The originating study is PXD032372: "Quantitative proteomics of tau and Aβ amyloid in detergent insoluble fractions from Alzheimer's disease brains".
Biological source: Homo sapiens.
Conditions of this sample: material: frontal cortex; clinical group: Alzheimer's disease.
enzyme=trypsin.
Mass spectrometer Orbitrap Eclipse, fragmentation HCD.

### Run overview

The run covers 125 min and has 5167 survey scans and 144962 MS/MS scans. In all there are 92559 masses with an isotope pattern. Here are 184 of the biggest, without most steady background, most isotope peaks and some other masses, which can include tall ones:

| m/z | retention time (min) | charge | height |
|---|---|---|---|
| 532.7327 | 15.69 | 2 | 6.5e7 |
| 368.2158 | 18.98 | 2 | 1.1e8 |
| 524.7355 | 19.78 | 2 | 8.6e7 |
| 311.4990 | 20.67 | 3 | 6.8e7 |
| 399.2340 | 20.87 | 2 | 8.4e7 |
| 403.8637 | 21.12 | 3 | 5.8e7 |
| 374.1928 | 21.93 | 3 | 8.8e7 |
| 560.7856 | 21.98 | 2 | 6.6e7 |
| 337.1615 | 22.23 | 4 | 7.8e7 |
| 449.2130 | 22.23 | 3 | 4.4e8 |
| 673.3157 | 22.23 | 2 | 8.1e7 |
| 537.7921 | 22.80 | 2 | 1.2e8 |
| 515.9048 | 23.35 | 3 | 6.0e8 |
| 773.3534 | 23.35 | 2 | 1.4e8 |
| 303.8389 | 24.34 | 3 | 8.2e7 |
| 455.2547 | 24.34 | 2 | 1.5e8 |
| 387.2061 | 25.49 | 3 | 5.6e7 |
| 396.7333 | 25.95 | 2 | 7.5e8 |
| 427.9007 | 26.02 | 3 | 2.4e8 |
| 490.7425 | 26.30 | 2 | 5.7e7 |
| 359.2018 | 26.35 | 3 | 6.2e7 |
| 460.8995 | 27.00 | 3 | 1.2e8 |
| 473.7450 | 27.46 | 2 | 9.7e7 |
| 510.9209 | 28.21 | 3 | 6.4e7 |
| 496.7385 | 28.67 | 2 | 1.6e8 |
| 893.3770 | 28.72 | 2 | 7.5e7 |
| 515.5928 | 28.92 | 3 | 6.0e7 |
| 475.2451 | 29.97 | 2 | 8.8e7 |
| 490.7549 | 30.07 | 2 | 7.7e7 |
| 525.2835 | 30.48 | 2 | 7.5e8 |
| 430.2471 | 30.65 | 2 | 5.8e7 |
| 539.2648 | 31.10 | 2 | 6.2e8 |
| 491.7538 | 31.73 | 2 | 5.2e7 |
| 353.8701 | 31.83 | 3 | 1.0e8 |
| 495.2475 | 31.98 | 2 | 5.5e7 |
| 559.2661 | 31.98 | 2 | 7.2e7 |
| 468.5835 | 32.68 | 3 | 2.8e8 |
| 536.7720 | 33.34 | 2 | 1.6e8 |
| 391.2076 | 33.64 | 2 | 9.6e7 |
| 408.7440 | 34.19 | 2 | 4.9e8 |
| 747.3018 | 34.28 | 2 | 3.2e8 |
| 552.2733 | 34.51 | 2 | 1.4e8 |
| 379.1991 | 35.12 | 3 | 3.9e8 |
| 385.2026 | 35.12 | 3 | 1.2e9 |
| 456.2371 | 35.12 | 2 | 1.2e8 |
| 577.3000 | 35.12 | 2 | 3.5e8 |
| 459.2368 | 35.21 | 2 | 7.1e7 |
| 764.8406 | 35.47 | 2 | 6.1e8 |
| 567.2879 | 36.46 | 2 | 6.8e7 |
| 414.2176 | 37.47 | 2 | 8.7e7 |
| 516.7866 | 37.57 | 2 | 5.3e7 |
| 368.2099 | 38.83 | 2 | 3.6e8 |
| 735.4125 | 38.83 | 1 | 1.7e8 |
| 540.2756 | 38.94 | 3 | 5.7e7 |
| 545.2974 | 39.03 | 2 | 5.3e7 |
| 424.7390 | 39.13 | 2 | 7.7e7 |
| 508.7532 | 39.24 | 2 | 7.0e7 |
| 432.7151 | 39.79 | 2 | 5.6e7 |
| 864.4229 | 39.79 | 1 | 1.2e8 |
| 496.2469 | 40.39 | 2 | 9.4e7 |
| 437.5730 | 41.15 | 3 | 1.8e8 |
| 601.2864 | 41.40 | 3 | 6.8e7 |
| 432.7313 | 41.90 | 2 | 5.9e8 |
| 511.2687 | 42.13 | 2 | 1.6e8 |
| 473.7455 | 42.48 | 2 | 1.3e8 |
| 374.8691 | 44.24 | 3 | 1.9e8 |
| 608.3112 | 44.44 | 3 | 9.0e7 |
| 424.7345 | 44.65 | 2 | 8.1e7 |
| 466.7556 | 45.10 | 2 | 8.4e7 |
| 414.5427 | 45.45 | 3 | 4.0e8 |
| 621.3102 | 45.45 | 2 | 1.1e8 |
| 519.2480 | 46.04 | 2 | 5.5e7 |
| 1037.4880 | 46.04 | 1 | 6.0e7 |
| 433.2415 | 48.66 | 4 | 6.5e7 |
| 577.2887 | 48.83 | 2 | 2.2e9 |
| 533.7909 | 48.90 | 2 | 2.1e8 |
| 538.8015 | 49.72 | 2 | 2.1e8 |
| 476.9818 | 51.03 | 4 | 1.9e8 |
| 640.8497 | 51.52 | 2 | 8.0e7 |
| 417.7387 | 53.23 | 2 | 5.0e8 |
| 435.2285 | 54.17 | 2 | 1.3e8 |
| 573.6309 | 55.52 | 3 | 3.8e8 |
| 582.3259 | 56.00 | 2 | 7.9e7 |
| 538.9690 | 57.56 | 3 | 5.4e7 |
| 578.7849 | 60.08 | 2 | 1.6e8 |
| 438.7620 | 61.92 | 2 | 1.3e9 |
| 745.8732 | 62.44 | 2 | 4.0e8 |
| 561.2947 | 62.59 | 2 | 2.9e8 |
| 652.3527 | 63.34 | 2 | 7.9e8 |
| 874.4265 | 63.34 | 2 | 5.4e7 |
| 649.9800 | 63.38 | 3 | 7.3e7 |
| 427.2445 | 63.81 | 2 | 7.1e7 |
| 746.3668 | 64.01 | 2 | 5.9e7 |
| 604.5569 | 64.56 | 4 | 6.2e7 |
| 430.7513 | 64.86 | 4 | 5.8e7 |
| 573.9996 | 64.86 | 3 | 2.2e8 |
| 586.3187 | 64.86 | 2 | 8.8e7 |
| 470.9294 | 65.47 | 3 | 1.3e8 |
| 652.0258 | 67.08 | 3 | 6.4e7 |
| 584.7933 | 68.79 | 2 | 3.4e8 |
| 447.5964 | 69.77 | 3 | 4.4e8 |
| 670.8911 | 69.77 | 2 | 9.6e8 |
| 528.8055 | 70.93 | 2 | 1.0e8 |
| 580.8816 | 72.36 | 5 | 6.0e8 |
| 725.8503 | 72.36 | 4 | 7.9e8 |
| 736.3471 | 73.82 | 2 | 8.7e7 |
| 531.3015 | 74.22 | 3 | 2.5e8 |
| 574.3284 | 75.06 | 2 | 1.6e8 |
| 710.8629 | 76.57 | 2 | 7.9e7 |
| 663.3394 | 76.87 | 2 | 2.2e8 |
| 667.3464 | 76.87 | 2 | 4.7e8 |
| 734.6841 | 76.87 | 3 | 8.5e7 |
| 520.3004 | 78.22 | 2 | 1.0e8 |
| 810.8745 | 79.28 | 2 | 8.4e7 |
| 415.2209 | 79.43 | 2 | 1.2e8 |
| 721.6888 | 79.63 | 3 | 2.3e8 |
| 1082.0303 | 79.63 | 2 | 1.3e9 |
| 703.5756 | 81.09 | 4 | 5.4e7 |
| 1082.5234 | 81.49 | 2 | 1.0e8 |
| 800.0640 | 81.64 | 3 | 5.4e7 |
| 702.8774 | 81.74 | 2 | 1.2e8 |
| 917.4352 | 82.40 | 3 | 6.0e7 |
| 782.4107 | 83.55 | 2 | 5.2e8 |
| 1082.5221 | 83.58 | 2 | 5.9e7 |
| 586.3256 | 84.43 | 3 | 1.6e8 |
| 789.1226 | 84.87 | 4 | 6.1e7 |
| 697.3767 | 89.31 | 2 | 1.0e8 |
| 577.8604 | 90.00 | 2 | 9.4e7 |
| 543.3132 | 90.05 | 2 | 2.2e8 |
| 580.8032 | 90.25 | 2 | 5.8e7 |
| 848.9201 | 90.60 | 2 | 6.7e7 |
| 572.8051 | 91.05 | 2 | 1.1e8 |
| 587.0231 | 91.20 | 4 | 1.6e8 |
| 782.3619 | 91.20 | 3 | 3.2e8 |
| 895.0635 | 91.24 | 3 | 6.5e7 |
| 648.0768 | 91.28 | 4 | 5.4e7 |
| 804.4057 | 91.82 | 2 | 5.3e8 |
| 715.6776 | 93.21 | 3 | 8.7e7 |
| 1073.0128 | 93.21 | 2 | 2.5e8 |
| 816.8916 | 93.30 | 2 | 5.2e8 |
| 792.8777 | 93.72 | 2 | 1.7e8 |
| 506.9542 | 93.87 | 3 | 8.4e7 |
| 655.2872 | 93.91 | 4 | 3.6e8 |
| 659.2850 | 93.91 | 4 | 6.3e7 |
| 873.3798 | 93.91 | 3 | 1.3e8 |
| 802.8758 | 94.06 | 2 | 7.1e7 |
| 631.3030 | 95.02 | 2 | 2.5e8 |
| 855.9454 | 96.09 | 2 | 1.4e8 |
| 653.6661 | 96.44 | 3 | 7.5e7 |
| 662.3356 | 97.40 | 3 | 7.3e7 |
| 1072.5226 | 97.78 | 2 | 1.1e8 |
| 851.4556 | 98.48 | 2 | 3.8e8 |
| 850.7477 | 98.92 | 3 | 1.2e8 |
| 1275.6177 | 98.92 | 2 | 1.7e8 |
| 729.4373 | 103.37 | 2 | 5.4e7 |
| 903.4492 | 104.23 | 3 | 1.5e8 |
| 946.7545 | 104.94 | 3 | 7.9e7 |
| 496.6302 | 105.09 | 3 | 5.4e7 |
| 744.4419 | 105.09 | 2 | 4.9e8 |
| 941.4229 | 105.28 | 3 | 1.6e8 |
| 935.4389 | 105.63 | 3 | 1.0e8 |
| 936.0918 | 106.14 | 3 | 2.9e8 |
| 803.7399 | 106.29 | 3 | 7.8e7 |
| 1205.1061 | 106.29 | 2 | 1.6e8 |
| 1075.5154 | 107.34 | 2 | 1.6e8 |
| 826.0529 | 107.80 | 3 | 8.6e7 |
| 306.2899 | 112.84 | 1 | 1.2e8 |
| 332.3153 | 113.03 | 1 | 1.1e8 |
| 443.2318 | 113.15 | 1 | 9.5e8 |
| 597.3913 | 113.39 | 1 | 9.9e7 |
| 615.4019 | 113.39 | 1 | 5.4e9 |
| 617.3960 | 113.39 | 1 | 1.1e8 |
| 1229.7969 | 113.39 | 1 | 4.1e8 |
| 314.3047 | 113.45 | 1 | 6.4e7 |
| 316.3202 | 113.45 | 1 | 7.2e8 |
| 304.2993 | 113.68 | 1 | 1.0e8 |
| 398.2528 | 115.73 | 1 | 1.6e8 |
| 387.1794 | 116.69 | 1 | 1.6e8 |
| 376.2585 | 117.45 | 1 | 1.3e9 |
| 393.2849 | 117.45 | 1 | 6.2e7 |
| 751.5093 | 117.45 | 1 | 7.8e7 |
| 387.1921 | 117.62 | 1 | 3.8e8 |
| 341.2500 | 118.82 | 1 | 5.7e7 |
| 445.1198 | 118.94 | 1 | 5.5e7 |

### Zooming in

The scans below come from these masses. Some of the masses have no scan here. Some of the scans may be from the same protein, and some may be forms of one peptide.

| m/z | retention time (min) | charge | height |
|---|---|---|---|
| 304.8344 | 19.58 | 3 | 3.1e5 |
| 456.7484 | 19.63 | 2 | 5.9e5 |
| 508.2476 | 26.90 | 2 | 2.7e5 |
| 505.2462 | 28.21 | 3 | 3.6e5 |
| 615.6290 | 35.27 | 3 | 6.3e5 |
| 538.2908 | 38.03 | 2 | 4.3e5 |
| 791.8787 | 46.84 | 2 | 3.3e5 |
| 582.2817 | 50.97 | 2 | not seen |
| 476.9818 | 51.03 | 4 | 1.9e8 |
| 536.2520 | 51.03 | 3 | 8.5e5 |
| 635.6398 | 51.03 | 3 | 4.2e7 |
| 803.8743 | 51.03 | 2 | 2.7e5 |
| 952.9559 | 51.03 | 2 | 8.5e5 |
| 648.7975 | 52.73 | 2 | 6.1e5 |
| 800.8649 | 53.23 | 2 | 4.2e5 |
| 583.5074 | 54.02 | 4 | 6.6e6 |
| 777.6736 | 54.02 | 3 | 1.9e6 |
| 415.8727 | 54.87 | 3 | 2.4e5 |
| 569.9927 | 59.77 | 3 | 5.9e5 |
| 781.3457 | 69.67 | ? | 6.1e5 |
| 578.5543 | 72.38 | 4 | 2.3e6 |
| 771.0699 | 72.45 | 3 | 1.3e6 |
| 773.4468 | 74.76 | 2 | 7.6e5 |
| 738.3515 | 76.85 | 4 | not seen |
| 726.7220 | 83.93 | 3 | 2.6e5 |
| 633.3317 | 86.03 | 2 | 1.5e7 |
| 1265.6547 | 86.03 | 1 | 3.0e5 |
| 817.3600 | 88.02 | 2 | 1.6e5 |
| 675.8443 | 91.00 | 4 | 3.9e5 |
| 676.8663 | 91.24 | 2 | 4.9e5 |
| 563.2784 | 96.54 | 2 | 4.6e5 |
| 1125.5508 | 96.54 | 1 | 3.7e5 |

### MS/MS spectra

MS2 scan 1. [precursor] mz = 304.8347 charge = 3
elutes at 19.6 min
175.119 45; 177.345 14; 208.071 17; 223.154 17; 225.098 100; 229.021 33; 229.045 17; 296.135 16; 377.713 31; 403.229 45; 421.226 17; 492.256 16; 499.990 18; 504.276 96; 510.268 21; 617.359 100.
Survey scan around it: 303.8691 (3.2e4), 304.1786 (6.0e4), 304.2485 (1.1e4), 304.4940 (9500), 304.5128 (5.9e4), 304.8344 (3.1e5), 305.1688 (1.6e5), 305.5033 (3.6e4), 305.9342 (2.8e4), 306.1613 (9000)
Fragment ions: 175.119 is y(1) | 403.229 is y(3) | 504.276 is y(4) | 617.359 is y(5) | 377.713 is y(6)++ | 421.226 is y(7)++ | 296.135 is b(3) | 510.268 is b(5) | 492.256 is b(5)-H2O | 225.098 is SH internal
Top candidate: ASHITVER, confident
From: Neurofilament medium polypeptide (NEFM, P07197)

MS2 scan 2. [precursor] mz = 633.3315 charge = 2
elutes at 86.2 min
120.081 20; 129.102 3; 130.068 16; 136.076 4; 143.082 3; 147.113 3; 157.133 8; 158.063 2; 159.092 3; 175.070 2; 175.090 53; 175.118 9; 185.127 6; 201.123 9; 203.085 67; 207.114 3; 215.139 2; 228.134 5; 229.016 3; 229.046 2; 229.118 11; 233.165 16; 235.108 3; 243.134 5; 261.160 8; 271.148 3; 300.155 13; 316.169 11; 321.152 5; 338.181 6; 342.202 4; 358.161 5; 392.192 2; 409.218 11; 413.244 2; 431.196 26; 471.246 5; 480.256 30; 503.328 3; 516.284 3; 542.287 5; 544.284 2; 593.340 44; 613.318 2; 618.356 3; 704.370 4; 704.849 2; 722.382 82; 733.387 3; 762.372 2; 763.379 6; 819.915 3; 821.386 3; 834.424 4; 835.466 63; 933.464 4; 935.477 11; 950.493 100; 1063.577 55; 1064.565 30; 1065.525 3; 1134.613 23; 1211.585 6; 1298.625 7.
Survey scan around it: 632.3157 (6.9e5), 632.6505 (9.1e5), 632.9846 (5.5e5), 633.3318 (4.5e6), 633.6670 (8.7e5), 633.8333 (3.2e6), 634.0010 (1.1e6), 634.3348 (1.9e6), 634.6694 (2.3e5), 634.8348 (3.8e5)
Fragment ions: 175.118 is y(1) | 338.181 is y(2) | 409.218 is y(3) | 480.256 is y(4) | 593.340 is y(5) | 722.382 is y(6) | 835.466 is y(7) | 950.493 is y(8) | 1063.577 is y(9) | 1134.613 is y(10) | 203.085 is b(2) | 316.169 is b(3) | 431.196 is b(4) | 544.284 is b(5) | 321.152 is y(2)-NH3 | 392.192 is y(3)-NH3 | 704.370 is y(6)-H2O | 933.464 is y(8)-NH3 | 175.090 is a(2) | 516.284 is a(5) | 143.082 is AA internal | 157.133 is AL-CO internal | 185.127 is AL internal | 201.123 is LD-CO internal | 207.114 is AY-CO internal | 215.139 is IE-CO internal | 229.118 is LD internal | 235.108 is AY internal | 243.134 is IE internal | 300.155 is ALD internal | 342.202 is LDI internal | 358.161 is DIE internal | 471.246 is LDIE internal | 136.076 is imm(Y)
Top candidate: MALDIEIAAYR, confident
From: Neurofilament medium polypeptide (NEFM, P07197) (or a close relative)

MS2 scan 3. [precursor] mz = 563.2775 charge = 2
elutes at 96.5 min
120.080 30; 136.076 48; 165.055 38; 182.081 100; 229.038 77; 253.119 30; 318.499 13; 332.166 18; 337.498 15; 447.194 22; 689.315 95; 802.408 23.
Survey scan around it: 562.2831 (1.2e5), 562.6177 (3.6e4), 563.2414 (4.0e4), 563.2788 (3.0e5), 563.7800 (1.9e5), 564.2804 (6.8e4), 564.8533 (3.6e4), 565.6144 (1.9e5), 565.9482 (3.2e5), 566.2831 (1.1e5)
Fragment ions: 182.081 is y(1) | 253.119 is y(2) | 332.166 is b(3) | 447.194 is b(4) | 689.315 is b(6) | 802.408 is b(7) | 136.076 is imm(Y)
Top candidate: M(ox)ALDIEIAAY, confident
From: Neurofilament medium polypeptide (NEFM, P07197) (or a close relative)

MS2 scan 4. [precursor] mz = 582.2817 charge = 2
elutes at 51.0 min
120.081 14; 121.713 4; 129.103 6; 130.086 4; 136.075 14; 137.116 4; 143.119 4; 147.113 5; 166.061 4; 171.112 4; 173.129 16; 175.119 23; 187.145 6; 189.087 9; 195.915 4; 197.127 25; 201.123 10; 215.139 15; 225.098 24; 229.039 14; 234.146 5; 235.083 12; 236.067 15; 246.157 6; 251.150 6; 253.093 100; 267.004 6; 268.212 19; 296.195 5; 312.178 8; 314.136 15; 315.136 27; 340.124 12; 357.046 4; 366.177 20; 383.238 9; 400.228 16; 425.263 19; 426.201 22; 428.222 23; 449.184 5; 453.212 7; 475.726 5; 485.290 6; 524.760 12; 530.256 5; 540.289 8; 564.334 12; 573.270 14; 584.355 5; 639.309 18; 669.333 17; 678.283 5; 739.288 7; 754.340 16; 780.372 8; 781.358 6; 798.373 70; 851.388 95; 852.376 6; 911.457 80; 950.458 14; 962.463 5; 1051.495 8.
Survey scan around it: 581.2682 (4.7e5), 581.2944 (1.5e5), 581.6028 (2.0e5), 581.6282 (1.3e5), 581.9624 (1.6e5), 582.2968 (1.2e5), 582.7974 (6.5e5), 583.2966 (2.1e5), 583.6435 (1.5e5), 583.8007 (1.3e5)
Fragment ions: 175.119 is y(1) | 312.178 is y(2) | 425.263 is y(3) | 540.289 is y(4) | 669.333 is y(5) | 798.373 is y(6) | 911.457 is y(7) | 524.760 is y(8)++ | 253.093 is b(2) | 366.177 is b(3) | 739.288 is b(6) | 852.376 is b(7) | 235.083 is b(2)-H2O | 225.098 is a(2) | 573.270 is precursor-H2O++ | 251.150 is HL internal
Top candidate: DHLEEDIHR, probable
From: Neurofilament medium polypeptide (NEFM, P07197)

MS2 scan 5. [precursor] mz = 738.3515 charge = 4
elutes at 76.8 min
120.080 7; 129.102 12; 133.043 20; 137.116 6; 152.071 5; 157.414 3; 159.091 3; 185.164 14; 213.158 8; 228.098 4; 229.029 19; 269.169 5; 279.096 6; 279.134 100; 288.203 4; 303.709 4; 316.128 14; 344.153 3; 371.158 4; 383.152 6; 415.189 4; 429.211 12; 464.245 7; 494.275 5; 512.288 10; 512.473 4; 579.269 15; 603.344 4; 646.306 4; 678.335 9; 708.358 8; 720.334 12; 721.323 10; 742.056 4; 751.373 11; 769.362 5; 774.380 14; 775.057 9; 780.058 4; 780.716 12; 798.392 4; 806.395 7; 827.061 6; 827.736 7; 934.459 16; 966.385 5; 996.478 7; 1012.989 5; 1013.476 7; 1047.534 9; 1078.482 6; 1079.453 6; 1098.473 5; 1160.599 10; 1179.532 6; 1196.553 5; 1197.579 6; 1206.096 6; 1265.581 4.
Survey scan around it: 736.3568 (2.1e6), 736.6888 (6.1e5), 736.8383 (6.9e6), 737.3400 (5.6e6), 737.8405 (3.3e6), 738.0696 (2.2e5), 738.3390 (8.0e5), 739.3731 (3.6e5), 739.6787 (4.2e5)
Fragment ions: nothing assigned
Top candidate: no peptide assigned
Part of the spectrum fits: WELLQQVDTSTR, 2+, precursor 738.38. Ions: 316.128 is b(2) | 429.211 is b(3) | 464.245 is y(4) | 579.269 is y(5) | 806.395 is y(7) | 934.459 is y(8)

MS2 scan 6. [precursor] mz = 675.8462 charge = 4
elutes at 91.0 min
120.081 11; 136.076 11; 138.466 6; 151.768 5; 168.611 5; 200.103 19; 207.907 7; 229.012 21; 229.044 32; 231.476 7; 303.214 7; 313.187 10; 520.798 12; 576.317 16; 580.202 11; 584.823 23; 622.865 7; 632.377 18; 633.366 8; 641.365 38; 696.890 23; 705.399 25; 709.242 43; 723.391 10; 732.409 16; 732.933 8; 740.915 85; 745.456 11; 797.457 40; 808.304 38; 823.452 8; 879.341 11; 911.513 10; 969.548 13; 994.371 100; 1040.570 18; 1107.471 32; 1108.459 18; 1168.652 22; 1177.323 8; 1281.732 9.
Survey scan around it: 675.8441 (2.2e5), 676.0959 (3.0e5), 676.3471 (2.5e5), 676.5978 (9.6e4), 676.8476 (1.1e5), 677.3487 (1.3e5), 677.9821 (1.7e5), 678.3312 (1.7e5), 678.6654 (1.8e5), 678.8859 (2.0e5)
Fragment ions: 303.214 is y(2) | 632.377 is y(5) | 745.456 is y(6) | 969.548 is y(8) | 1040.570 is y(9) | 520.798 is y(9)++ | 1168.652 is y(10) | 584.823 is y(10)++ | 1281.732 is y(11) | 641.365 is y(11)++ | 705.399 is y(12)++ | 740.915 is y(13)++ | 797.457 is y(14)++ | 911.513 is y(16)++ | 580.202 is b(5) | 709.242 is b(6) | 808.304 is b(7) | 879.341 is b(8) | 994.371 is b(9) | 1107.471 is b(10) | 576.317 is y(10)-NH3++ | 696.890 is y(12)-NH3++ | 732.409 is y(13)-NH3++ | 200.103 is AQ internal | 313.187 is LAQ internal
Top candidate: SN(-nh3)HEEEVADLLAQIQASHITVERK, likely
From: Neurofilament medium polypeptide (NEFM, P07197), if the peptide is right

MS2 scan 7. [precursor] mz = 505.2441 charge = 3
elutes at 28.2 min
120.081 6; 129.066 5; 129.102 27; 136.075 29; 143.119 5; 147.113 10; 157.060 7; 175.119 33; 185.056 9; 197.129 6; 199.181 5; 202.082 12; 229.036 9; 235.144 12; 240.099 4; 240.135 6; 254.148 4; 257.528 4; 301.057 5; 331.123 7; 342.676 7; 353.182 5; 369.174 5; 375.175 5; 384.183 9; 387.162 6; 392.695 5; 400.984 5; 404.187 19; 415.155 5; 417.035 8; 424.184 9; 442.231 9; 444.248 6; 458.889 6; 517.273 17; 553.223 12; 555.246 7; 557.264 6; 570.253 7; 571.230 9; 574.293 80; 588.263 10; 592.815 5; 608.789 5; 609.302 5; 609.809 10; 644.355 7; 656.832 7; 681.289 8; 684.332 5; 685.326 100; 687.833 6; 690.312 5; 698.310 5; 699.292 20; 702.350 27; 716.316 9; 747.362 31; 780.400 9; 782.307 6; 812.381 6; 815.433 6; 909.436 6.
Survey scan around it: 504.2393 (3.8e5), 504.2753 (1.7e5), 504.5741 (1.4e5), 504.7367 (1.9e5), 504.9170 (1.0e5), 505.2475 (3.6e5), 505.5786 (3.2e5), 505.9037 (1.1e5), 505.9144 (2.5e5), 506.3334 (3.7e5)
Fragment ions: 175.119 is y(1) | 404.187 is y(3) | 517.273 is y(4) | 574.293 is y(5) | 702.350 is y(6) | 815.433 is y(7) | 656.832 is y(11)++ | 202.082 is b(2) | 331.123 is b(3) | 588.263 is b(5) | 699.292 is b(6) | 812.381 is b(7) | 387.162 is y(3)-NH3 | 557.264 is y(5)-NH3 | 684.332 is y(6)-H2O | 685.326 is y(6)-NH3 | 342.676 is y(6)-H2O++ | 909.436 is y(8)-NH3 | 185.056 is b(2)-NH3 | 570.253 is b(5)-H2O | 571.230 is b(5)-NH3 | 681.289 is b(6)-H2O | 353.182 is Q(-nh3)LQ internal | 369.174 is KEQ(-nh3) internal
Top candidate: SNEKEQ(-nh3)LQGLNDR, likely
From: Neurofilament medium polypeptide (NEFM, P07197), if the peptide is right

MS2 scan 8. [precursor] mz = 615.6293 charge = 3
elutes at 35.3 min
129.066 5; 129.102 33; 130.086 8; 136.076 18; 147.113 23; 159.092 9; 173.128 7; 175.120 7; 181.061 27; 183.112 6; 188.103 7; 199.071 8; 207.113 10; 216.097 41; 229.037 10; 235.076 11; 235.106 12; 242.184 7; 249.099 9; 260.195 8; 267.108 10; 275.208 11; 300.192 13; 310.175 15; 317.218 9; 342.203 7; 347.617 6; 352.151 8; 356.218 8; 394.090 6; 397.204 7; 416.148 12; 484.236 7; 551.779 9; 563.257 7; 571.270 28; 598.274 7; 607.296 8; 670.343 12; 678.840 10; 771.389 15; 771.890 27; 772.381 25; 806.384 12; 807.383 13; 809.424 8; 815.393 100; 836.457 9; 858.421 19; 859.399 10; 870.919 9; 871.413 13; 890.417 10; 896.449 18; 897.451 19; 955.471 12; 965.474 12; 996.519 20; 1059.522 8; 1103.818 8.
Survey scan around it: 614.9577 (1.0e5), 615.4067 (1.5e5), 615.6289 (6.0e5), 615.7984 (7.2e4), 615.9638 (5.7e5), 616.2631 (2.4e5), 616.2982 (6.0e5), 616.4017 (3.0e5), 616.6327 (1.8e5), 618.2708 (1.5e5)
Fragment ions: 147.113 is y(1) | 310.175 is y(2) | 397.204 is y(3) | 484.236 is y(4) | 571.270 is y(5) | 670.343 is y(6) | 771.389 is y(7) | 858.421 is y(8) | 955.471 is y(9) | 678.840 is y(13)++ | 771.890 is y(14)++ | 815.393 is y(15)++ | 216.097 is b(2) | 890.417 is b(8) | 129.102 is y(1)-H2O | 130.086 is y(1)-NH3 | 806.384 is y(15)-H2O++ | 870.919 is y(16)-NH3++ | 199.071 is b(2)-NH3 | 188.103 is a(2) | 136.076 is imm(Y) | 159.092 is imm(W) | 871.413 is y(16)-NH3++ iso1
Top candidate: SQSWSR(me)GSPSTVSSSYK, probable
From: Neurofilament medium polypeptide (NEFM, P07197)

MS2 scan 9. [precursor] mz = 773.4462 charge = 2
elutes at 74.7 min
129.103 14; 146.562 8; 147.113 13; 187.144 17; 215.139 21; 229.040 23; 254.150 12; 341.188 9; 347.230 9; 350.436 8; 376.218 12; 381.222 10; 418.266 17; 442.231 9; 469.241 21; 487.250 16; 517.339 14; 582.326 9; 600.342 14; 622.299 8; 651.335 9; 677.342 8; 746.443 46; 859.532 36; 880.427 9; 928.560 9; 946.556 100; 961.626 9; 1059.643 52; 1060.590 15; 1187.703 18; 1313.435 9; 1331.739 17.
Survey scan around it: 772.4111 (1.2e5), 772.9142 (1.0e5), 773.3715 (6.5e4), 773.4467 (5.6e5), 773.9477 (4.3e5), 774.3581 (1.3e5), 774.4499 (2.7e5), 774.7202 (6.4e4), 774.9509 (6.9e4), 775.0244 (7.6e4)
Fragment ions: 147.113 is y(1) | 347.230 is y(3) | 418.266 is y(4) | 517.339 is y(5) | 746.443 is y(7) | 859.532 is y(8) | 946.556 is y(9) | 1059.643 is y(10) | 1187.703 is y(11) | 1331.739 is y(13) | 215.139 is b(2) | 487.250 is b(5) | 600.342 is b(6) | 129.103 is y(1)-H2O | 928.560 is y(9)-H2O | 254.150 is b(3)-H2O | 341.188 is b(4)-H2O | 469.241 is b(5)-H2O | 582.326 is b(6)-H2O | 187.144 is a(2)
Top candidate: LTGSQLSITQVASIK, confident
From: Ras GTPase-activating protein nGAP (RASAL2, Q9UJF2)

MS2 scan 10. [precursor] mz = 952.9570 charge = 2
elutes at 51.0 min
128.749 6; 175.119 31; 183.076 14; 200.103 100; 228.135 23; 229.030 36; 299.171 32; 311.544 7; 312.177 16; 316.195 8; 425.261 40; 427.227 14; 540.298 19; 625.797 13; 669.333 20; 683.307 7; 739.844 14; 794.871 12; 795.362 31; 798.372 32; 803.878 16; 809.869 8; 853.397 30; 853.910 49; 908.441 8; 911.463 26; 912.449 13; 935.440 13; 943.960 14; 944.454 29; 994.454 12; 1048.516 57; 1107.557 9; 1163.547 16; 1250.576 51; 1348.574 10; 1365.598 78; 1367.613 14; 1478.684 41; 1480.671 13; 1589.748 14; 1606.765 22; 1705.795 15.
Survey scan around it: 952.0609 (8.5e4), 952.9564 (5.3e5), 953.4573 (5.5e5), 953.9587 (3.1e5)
Relative to scan 4, the neutral mass is about 741.35 Da heavier. Shared peaks include that scan's y(1), y(2), y(3), y(4), y(5), y(6) and y(7). Moved by the same mass: that scan's b(2) to 994.454 (b(9) here).
Fragment ions: 175.119 is y(1) | 312.177 is y(2) | 425.261 is y(3) | 540.298 is y(4) | 669.333 is y(5) | 798.372 is y(6) | 911.463 is y(7) | 1048.516 is y(8) | 1163.547 is y(9) | 1250.576 is y(10) | 625.797 is y(10)++ | 1365.598 is y(11) | 1478.684 is y(12) | 739.844 is y(12)++ | 1606.765 is y(13) | 803.878 is y(13)++ | 1705.795 is y(14) | 853.397 is y(14)++ | 200.103 is b(2) | 299.171 is b(3) | 427.227 is b(4) | 994.454 is b(9) | 1107.557 is b(10) | 683.307 is b(12)++ | 1480.671 is b(13) | 1348.574 is y(11)-NH3 | 1589.748 is y(13)-NH3 | 794.871 is y(13)-H2O++ | 795.362 is y(13)-NH3++ | 908.441 is y(15)-H2O++ | 183.076 is b(2)-NH3 | 943.960 is precursor-H2O++ | 944.454 is precursor-NH3++ | 228.135 is QV internal
Top candidate: AQVQLDSDHLEEDIHR, confident
From: Neurofilament medium polypeptide (NEFM, P07197)

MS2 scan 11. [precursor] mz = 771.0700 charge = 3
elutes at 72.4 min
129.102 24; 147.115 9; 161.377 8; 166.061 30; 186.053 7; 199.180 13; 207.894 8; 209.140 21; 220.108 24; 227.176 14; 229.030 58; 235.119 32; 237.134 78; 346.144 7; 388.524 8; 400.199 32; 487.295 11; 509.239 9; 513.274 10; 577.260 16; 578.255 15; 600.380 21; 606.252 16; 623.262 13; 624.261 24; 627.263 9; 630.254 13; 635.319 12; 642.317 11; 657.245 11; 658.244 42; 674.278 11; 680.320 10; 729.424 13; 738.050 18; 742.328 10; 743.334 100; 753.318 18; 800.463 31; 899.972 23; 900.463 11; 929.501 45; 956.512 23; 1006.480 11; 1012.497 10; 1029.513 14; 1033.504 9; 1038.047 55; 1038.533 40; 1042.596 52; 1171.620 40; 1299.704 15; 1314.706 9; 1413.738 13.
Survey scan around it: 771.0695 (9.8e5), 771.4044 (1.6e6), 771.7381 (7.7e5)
Fragment ions: 487.295 is y(4) | 600.380 is y(5) | 729.424 is y(6) | 800.463 is y(7) | 929.501 is y(8) | 1042.596 is y(9) | 1171.620 is y(10) | 1299.704 is y(11) | 899.972 is y(15)++ | 956.512 is y(16)++ | 1038.047 is y(17)++ | 738.050 is y(18)+++ | 237.134 is b(2) | 400.199 is b(3) | 513.274 is b(4) | 642.317 is b(5) | 1012.497 is b(8) | 635.319 is b(10)++ | 1029.513 is y(17)-NH3++ | 209.140 is a(2)
Top candidate: VHYLEQQNKEIEAEIQALR, confident
From: Neurofilament medium polypeptide (NEFM, P07197)

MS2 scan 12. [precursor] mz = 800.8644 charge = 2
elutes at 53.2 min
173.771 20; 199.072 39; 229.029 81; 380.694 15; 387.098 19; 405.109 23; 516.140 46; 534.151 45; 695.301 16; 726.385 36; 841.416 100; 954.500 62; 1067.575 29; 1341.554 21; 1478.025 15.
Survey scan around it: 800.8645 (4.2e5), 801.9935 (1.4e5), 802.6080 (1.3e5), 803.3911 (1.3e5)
Fragment ions: 726.385 is y(6) | 841.416 is y(7) | 954.500 is y(8) | 1067.575 is y(9) | 405.109 is b(4) | 534.151 is b(5) | 1341.554 is b(12) | 387.098 is b(4)-H2O | 516.140 is b(5)-H2O
Top candidate: C(pyrocam)SSSELIDHQSNLK, unlikely
From: Ras GTPase-activating protein nGAP (RASAL2, Q9UJF2), if the peptide is right

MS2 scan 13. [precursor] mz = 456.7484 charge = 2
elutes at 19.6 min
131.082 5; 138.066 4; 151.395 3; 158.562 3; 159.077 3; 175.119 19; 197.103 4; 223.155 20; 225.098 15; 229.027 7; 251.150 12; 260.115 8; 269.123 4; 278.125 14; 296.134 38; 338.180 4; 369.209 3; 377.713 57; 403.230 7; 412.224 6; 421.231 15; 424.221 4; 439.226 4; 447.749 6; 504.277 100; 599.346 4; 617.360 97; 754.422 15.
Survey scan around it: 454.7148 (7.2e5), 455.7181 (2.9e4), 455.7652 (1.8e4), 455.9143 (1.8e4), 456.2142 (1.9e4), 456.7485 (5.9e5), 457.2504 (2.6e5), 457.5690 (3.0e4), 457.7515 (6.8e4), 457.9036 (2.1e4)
Same neutral mass as scan 1, at another charge and at about the same time. Shared peaks include scan 1's b(3), y(1), y(3), y(4), y(5), y(6)++ and y(7)++.
Fragment ions: 175.119 is y(1) | 403.230 is y(3) | 504.277 is y(4) | 617.360 is y(5) | 754.422 is y(6) | 377.713 is y(6)++ | 421.231 is y(7)++ | 159.077 is b(2) | 296.134 is b(3) | 599.346 is y(5)-H2O | 412.224 is y(7)-H2O++ | 278.125 is b(3)-H2O | 131.082 is a(2) | 447.749 is precursor-H2O++ | 197.103 is SH-CO internal | 223.155 is HI-CO internal | 225.098 is SH internal | 251.150 is HI internal | 338.180 is SHI internal | 439.226 is SHIT internal
Top candidate: ASHITVER, confident
From: Neurofilament medium polypeptide (NEFM, P07197)

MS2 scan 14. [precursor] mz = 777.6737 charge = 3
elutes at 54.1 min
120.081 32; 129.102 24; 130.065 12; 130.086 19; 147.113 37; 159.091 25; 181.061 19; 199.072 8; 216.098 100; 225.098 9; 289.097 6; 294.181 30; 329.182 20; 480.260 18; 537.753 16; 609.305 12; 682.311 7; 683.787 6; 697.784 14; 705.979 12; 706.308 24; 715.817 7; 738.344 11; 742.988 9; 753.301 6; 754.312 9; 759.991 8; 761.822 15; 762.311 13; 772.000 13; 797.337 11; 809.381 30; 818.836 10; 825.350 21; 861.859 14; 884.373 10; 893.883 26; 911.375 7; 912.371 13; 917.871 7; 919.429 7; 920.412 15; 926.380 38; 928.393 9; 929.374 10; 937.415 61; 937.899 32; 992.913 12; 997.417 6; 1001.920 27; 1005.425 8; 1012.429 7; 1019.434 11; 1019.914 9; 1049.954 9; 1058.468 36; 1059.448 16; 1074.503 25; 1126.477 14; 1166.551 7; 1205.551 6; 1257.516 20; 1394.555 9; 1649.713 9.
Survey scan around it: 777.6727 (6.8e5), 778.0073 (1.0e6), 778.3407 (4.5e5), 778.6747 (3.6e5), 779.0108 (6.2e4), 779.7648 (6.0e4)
Fragment ions: 147.113 is y(1) | 294.181 is y(2) | 480.260 is y(3) | 609.305 is y(4) | 738.344 is y(5) | 809.381 is y(6) | 1074.503 is y(8) | 537.753 is y(8)++ | 1649.713 is y(13) | 825.350 is y(13)++ | 893.883 is y(14)++ | 1001.920 is y(16)++ | 1058.468 is y(17)++ | 705.979 is y(17)+++ | 216.098 is b(2) | 329.182 is b(3) | 682.311 is b(6) | 884.373 is b(8) | 1012.429 is b(9) | 1126.477 is b(10) | 1257.516 is b(11) | 697.784 is b(12)++ | 761.822 is b(13)++ | 797.337 is b(14)++ | 861.859 is b(15)++ | 926.380 is b(16)++ | 129.102 is y(1)-H2O | 130.086 is y(1)-NH3 | 919.429 is y(7)-H2O | 920.412 is y(7)-NH3 | 715.817 is y(11)-NH3++ | 928.393 is y(15)-H2O++ | 992.913 is y(16)-H2O++ | 1049.954 is y(17)-NH3++ | 199.072 is b(2)-NH3 | 753.301 is b(13)-NH3++ | 917.871 is b(16)-NH3++ | 772.000 is precursor-NH3+++ | 225.098 is SH internal | 120.081 is imm(F) | 159.091 is imm(W) | 706.308 is y(17)+++ iso1
Top candidate: SQLESHSDQNMHQAEEWFK, confident
From: Neurofilament medium polypeptide (NEFM, P07197)

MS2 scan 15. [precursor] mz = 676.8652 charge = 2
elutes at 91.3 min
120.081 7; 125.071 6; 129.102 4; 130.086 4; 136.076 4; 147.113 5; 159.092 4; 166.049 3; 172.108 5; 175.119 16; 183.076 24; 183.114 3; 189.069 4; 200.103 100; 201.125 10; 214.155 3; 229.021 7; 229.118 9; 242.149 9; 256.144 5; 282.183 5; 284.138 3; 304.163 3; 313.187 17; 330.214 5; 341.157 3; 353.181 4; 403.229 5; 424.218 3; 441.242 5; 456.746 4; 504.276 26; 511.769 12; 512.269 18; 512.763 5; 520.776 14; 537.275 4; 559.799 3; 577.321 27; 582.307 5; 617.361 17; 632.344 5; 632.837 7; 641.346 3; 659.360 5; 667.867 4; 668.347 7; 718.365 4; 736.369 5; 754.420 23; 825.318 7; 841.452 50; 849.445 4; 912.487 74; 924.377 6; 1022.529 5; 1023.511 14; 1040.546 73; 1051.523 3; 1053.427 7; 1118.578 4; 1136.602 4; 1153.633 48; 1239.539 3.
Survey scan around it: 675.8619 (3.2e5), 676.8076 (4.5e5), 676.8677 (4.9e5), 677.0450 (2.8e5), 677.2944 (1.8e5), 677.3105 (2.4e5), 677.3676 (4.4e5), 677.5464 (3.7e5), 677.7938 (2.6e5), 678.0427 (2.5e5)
Compared with scan 1, the neutral mass is about 440.23 Da heavier. Shared peaks include that scan's y(1), y(3), y(4) and y(5). Shifted by that mass, divided by the ion's charge: scan 1's b(3) to 736.369 (b(7) here), y(7)++ to 641.346 (y(11)++ here).
Fragment ions: 175.119 is y(1) | 304.163 is y(2) | 403.229 is y(3) | 504.276 is y(4) | 617.361 is y(5) | 754.420 is y(6) | 841.452 is y(7) | 912.487 is y(8) | 456.746 is y(8)++ | 1040.546 is y(9) | 520.776 is y(9)++ | 1153.633 is y(10) | 577.321 is y(10)++ | 641.346 is y(11)++ | 200.103 is b(2) | 313.187 is b(3) | 441.242 is b(4) | 736.369 is b(7) | 1022.529 is y(9)-H2O | 1023.511 is y(9)-NH3 | 511.769 is y(9)-H2O++ | 512.269 is y(9)-NH3++ | 1136.602 is y(10)-NH3 | 632.344 is y(11)-H2O++ | 632.837 is y(11)-NH3++ | 183.076 is b(2)-NH3 | 424.218 is b(4)-NH3 | 718.365 is b(7)-H2O | 172.108 is a(2) | 667.867 is precursor-H2O++ | 668.347 is precursor-NH3++ | 183.114 is TV-H2O internal | 201.125 is TV internal | 214.155 is QI-CO internal | 229.118 is VE internal | 242.149 is QI internal
Top candidate: AQIQASHITVER, confident
From: Neurofilament medium polypeptide (NEFM, P07197)

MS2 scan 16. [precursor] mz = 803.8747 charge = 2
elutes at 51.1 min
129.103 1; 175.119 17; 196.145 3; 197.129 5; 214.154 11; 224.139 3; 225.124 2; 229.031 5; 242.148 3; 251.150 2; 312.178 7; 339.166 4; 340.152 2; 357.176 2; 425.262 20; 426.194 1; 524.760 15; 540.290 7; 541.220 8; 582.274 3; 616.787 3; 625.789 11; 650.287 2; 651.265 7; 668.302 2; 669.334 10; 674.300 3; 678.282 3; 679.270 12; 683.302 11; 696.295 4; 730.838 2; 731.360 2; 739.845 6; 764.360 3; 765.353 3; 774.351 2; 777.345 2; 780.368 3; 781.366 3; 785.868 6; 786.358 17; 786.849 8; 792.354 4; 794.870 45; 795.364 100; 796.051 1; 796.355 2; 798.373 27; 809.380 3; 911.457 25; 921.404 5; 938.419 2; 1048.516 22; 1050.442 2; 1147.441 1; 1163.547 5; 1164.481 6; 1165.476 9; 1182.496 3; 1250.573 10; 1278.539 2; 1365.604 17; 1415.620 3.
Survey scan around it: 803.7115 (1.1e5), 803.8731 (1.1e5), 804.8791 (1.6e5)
Against scan 10, this peptide measures about 298.16 Da lighter. The two peak together, so the shorter may have broken off the longer in the ion source. Shared peaks include that scan's y(6), y(7), y(8), y(9), y(10), y(10)++, y(11) and y(12)++. Moved by the same mass: scan 10's b(9) to 696.295 (b(6) here), b(10) to 809.380 (b(7) here), b(13) to 1182.496 (b(10) here).
Fragment ions: 175.119 is y(1) | 312.178 is y(2) | 425.262 is y(3) | 540.290 is y(4) | 669.334 is y(5) | 798.373 is y(6) | 911.457 is y(7) | 1048.516 is y(8) | 524.760 is y(8)++ | 1163.547 is y(9) | 582.274 is y(9)++ | 1250.573 is y(10) | 625.789 is y(10)++ | 1365.604 is y(11) | 683.302 is y(11)++ | 739.845 is y(12)++ | 242.148 is b(2) | 357.176 is b(3) | 696.295 is b(6) | 809.380 is b(7) | 938.419 is b(8) | 1182.496 is b(10) | 780.368 is y(6)-H2O | 616.787 is y(10)-H2O++ | 674.300 is y(11)-H2O++ | 730.838 is y(12)-H2O++ | 224.139 is b(2)-H2O | 225.124 is b(2)-NH3 | 339.166 is b(3)-H2O | 340.152 is b(3)-NH3 | 426.194 is b(4)-H2O | 541.220 is b(5)-H2O | 678.282 is b(6)-H2O | 679.270 is b(6)-NH3 | 792.354 is b(7)-NH3 | 921.404 is b(8)-NH3 | 1050.442 is b(9)-NH3 | 1164.481 is b(10)-H2O | 1165.476 is b(10)-NH3 | 1278.539 is b(11)-NH3 | 1415.620 is b(12)-NH3 | 214.154 is a(2) | 668.302 is a(6) | 794.870 is precursor-H2O++ | 795.364 is precursor-NH3++ | 251.150 is HL internal
Top candidate: QLDSDHLEEDIHR, confident
From: Neurofilament medium polypeptide (NEFM, P07197)

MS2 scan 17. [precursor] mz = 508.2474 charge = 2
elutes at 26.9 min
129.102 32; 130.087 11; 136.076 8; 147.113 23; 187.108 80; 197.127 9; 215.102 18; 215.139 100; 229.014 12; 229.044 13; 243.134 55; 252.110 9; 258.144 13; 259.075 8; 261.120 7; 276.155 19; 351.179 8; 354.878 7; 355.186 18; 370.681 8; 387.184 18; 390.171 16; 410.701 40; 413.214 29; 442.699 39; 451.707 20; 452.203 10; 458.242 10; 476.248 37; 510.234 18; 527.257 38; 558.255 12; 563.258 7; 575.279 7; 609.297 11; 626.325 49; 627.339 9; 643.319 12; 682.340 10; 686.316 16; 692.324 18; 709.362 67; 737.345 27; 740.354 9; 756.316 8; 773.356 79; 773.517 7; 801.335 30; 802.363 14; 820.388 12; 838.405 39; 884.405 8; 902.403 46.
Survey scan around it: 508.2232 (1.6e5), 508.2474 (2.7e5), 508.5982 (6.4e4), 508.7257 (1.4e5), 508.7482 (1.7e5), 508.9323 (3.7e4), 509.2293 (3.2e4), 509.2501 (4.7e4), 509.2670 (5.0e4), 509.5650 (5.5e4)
Fragment ions: 147.113 is y(1) | 276.155 is y(2) | 413.214 is y(3) | 527.257 is y(4) | 626.325 is y(5) | 773.356 is y(6) | 387.184 is y(6)++ | 902.403 is y(7) | 451.707 is y(7)++ | 243.134 is b(2) | 390.171 is b(3) | 129.102 is y(1)-H2O | 130.087 is y(1)-NH3 | 258.144 is y(2)-H2O | 510.234 is y(4)-NH3 | 609.297 is y(5)-NH3 | 709.362 is y(6)-CH4SO | 355.186 is y(6)-CH4SO++ | 838.405 is y(7)-CH4SO | 442.699 is y(7)-H2O++ | 215.139 is a(2) | 476.248 is precursor-CH4SO++ | 252.110 is NH internal | 351.179 is VNH internal
Top candidate: LEM(ox)VNHEK, confident
From: Neurofilament medium polypeptide (NEFM, P07197)

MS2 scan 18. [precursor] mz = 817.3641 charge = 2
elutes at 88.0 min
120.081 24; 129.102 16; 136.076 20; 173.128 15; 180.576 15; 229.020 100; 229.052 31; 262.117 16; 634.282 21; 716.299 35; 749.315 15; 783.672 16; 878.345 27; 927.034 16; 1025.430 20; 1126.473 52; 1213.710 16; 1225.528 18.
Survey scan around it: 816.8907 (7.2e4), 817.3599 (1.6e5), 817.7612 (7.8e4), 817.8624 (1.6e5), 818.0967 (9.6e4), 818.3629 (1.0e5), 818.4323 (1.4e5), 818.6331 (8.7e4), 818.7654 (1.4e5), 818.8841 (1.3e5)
Fragment ions: 634.282 is y(6) | 749.315 is y(7) | 878.345 is y(8) | 1025.430 is y(9) | 1126.473 is y(10) | 1225.528 is y(11) | 262.117 is b(3) | 120.081 is imm(F)
Top candidate: GFGFVTFEN(deam)SADADR, probable
From: RNA binding protein fox-1 homolog 1 (RBFOX1, Q9NWB1) (or a close relative)

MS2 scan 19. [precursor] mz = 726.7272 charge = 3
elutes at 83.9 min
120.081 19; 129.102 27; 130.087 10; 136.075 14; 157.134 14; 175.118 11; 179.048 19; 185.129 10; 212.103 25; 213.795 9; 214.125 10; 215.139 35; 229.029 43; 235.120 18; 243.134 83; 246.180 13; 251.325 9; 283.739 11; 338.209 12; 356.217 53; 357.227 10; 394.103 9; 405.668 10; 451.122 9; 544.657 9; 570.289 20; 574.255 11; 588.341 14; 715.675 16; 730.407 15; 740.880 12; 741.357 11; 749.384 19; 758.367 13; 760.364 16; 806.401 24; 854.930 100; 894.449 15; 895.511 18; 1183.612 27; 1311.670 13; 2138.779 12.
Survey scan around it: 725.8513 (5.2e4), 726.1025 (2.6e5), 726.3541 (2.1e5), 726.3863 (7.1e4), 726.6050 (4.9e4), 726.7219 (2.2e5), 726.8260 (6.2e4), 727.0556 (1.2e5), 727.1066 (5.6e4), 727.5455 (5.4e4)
Fragment ions: nothing assigned
Top candidate: no peptide assigned

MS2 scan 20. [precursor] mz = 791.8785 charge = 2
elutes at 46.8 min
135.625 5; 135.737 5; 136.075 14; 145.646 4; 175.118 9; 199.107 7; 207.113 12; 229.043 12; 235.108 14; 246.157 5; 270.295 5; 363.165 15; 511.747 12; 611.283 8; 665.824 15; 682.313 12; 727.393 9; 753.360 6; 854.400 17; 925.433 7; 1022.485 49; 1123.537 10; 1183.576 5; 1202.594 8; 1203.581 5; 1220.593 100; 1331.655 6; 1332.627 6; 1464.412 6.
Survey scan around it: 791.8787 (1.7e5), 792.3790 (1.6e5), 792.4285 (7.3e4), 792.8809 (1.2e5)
Fragment ions: 175.118 is y(1) | 611.283 is y(5) | 682.313 is y(6) | 753.360 is y(7) | 854.400 is y(8) | 925.433 is y(9) | 1022.485 is y(10) | 511.747 is y(10)++ | 1123.537 is y(11) | 1220.593 is y(12) | 235.108 is b(2) | 363.165 is b(3) | 1202.594 is y(12)-H2O | 1203.581 is y(12)-NH3 | 665.824 is y(13)-H2O++ | 207.113 is a(2) | 199.107 is PT internal | 136.075 is imm(Y)
Top candidate: YAQPTPATAAAYSDR, confident
From: a variant or close relative of RNA binding protein fox-1 homolog 1 (RBFOX1, Q9NWB1)

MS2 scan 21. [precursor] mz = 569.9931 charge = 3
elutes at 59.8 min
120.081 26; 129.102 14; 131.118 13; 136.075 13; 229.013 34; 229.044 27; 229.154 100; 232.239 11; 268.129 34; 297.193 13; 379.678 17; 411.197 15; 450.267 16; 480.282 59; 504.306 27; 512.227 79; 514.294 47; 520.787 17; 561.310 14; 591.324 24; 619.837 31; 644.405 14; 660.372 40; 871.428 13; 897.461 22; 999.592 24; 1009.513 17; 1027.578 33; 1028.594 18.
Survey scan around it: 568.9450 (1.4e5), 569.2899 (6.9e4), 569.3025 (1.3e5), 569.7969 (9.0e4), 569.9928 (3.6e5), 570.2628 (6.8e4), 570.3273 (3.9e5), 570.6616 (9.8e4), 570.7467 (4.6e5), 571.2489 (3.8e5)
Fragment ions: 229.154 is y(2) | 504.306 is b(4) | 450.267 is b(8)++ | 1027.578 is b(9) | 514.294 is b(9)++ | 591.324 is b(11)++ | 619.837 is b(12)++
Top candidate: RPLHPALNQPGGLQPL, probable
From: Ras GTPase-activating protein nGAP (RASAL2, Q9UJF2)

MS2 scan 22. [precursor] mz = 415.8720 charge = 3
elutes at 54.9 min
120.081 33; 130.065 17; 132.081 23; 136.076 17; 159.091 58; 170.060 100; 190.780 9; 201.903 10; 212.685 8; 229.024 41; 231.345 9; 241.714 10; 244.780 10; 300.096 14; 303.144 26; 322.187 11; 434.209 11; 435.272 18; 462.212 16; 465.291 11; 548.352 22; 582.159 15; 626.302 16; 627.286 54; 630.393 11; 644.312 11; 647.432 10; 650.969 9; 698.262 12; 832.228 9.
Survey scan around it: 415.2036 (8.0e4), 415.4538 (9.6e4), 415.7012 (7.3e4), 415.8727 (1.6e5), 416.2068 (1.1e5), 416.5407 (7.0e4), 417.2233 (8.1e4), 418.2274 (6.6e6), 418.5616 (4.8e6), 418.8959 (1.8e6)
Fragment ions: 322.187 is y(2) | 435.272 is y(3) | 548.352 is y(4) | 647.432 is y(5) | 300.096 is b(5)++ | 698.262 is b(6) | 630.393 is y(5)-NH3 | 120.081 is imm(F)
Top candidate: C(cam)GEHDVLIFR, probable
From: Ras GTPase-activating protein nGAP (RASAL2, Q9UJF2)

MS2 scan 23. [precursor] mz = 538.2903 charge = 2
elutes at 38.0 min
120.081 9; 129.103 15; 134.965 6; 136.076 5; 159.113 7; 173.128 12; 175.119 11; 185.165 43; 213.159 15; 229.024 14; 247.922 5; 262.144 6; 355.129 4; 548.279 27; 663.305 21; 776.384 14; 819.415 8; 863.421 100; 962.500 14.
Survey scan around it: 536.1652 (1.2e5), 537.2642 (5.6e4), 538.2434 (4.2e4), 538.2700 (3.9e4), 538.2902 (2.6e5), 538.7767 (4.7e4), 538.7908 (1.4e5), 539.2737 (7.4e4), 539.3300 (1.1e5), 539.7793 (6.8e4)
Fragment ions: 175.119 is y(1) | 548.279 is y(5) | 663.305 is y(6) | 776.384 is y(7) | 863.421 is y(8) | 962.500 is y(9) | 213.159 is b(2) | 185.165 is a(2)
Top candidate: IVSLDSANTR, confident
From: Ras GTPase-activating protein nGAP (RASAL2, Q9UJF2)

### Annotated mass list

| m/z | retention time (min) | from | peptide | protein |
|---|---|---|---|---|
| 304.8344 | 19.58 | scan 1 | ASHITVER | NEFM |
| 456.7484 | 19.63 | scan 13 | ASHITVER | NEFM |
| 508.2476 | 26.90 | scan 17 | LEM(ox)VNHEK | NEFM |
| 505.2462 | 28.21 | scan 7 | SNEKEQ(-nh3)LQGLNDR (uncertain) | NEFM, if the peptide is right |
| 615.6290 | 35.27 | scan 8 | SQSWSR(me)GSPSTVSSSYK | NEFM |
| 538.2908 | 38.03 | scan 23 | IVSLDSANTR | RASAL2 |
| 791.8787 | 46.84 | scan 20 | YAQPTPATAAAYSDR | a variant or close relative of RBFOX1 |
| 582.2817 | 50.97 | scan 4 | DHLEEDIHR | NEFM |
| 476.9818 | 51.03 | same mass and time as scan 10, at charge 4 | AQVQLDSDHLEEDIHR | NEFM |
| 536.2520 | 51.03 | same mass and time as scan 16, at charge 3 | QLDSDHLEEDIHR | NEFM |
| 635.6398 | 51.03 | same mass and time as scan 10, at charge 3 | AQVQLDSDHLEEDIHR | NEFM |
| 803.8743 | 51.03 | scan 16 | QLDSDHLEEDIHR | NEFM |
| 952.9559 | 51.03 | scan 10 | AQVQLDSDHLEEDIHR | NEFM |
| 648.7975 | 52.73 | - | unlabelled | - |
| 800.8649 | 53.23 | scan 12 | C(pyrocam)SSSELIDHQSNLK (only a guess) | RASAL2, if the peptide is right |
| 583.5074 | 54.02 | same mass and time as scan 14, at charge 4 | SQLESHSDQNMHQAEEWFK | NEFM |
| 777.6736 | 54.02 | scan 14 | SQLESHSDQNMHQAEEWFK | NEFM |
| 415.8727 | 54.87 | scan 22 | C(cam)GEHDVLIFR | RASAL2 |
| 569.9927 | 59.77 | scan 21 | RPLHPALNQPGGLQPL | RASAL2 |
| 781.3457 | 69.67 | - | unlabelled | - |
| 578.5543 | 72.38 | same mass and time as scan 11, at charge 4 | VHYLEQQNKEIEAEIQALR | NEFM |
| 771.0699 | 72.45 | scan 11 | VHYLEQQNKEIEAEIQALR | NEFM |
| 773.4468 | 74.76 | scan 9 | LTGSQLSITQVASIK | RASAL2 |
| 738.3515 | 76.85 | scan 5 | unlabelled | - |
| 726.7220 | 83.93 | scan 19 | unlabelled | - |
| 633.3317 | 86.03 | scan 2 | MALDIEIAAYR | NEFM (or a close relative) |
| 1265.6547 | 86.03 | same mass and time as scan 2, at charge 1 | MALDIEIAAYR | NEFM (or a close relative) |
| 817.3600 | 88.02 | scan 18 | GFGFVTFEN(deam)SADADR | RBFOX1 (or a close relative) |
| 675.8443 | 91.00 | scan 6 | SN(-nh3)HEEEVADLLAQIQASHITVERK (uncertain) | NEFM, if the peptide is right |
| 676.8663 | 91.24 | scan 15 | AQIQASHITVER | NEFM |
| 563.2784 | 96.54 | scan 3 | M(ox)ALDIEIAAY | NEFM (or a close relative) |
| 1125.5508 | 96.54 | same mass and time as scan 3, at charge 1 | M(ox)ALDIEIAAY | NEFM (or a close relative) |

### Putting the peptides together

- Scans 1, 2, 3, 4, 8, 10, 11, 13, 14, 15, 16 and 17: 11 peptides of Neurofilament medium polypeptide (NEFM, P07197). These scans cover residues 37-53, 119-137, 161-184, 247-258, 275-293 and 392-402 of its 916 residues. 2 of the peptides could also come from a close relative. Scans 6 and 7 may belong here too.
- Scans 9, 21, 22 and 23: 4 peptides of Ras GTPase-activating protein nGAP (RASAL2, Q9UJF2). These scans cover residues 360-369, 733-747, 764-779 and 1089-1098 of its 1139 residues. Scan 12 may belong here too.
- Scans 18 and 20: 2 peptides of RNA binding protein fox-1 homolog 1 (RBFOX1, Q9NWB1) or of its close relatives.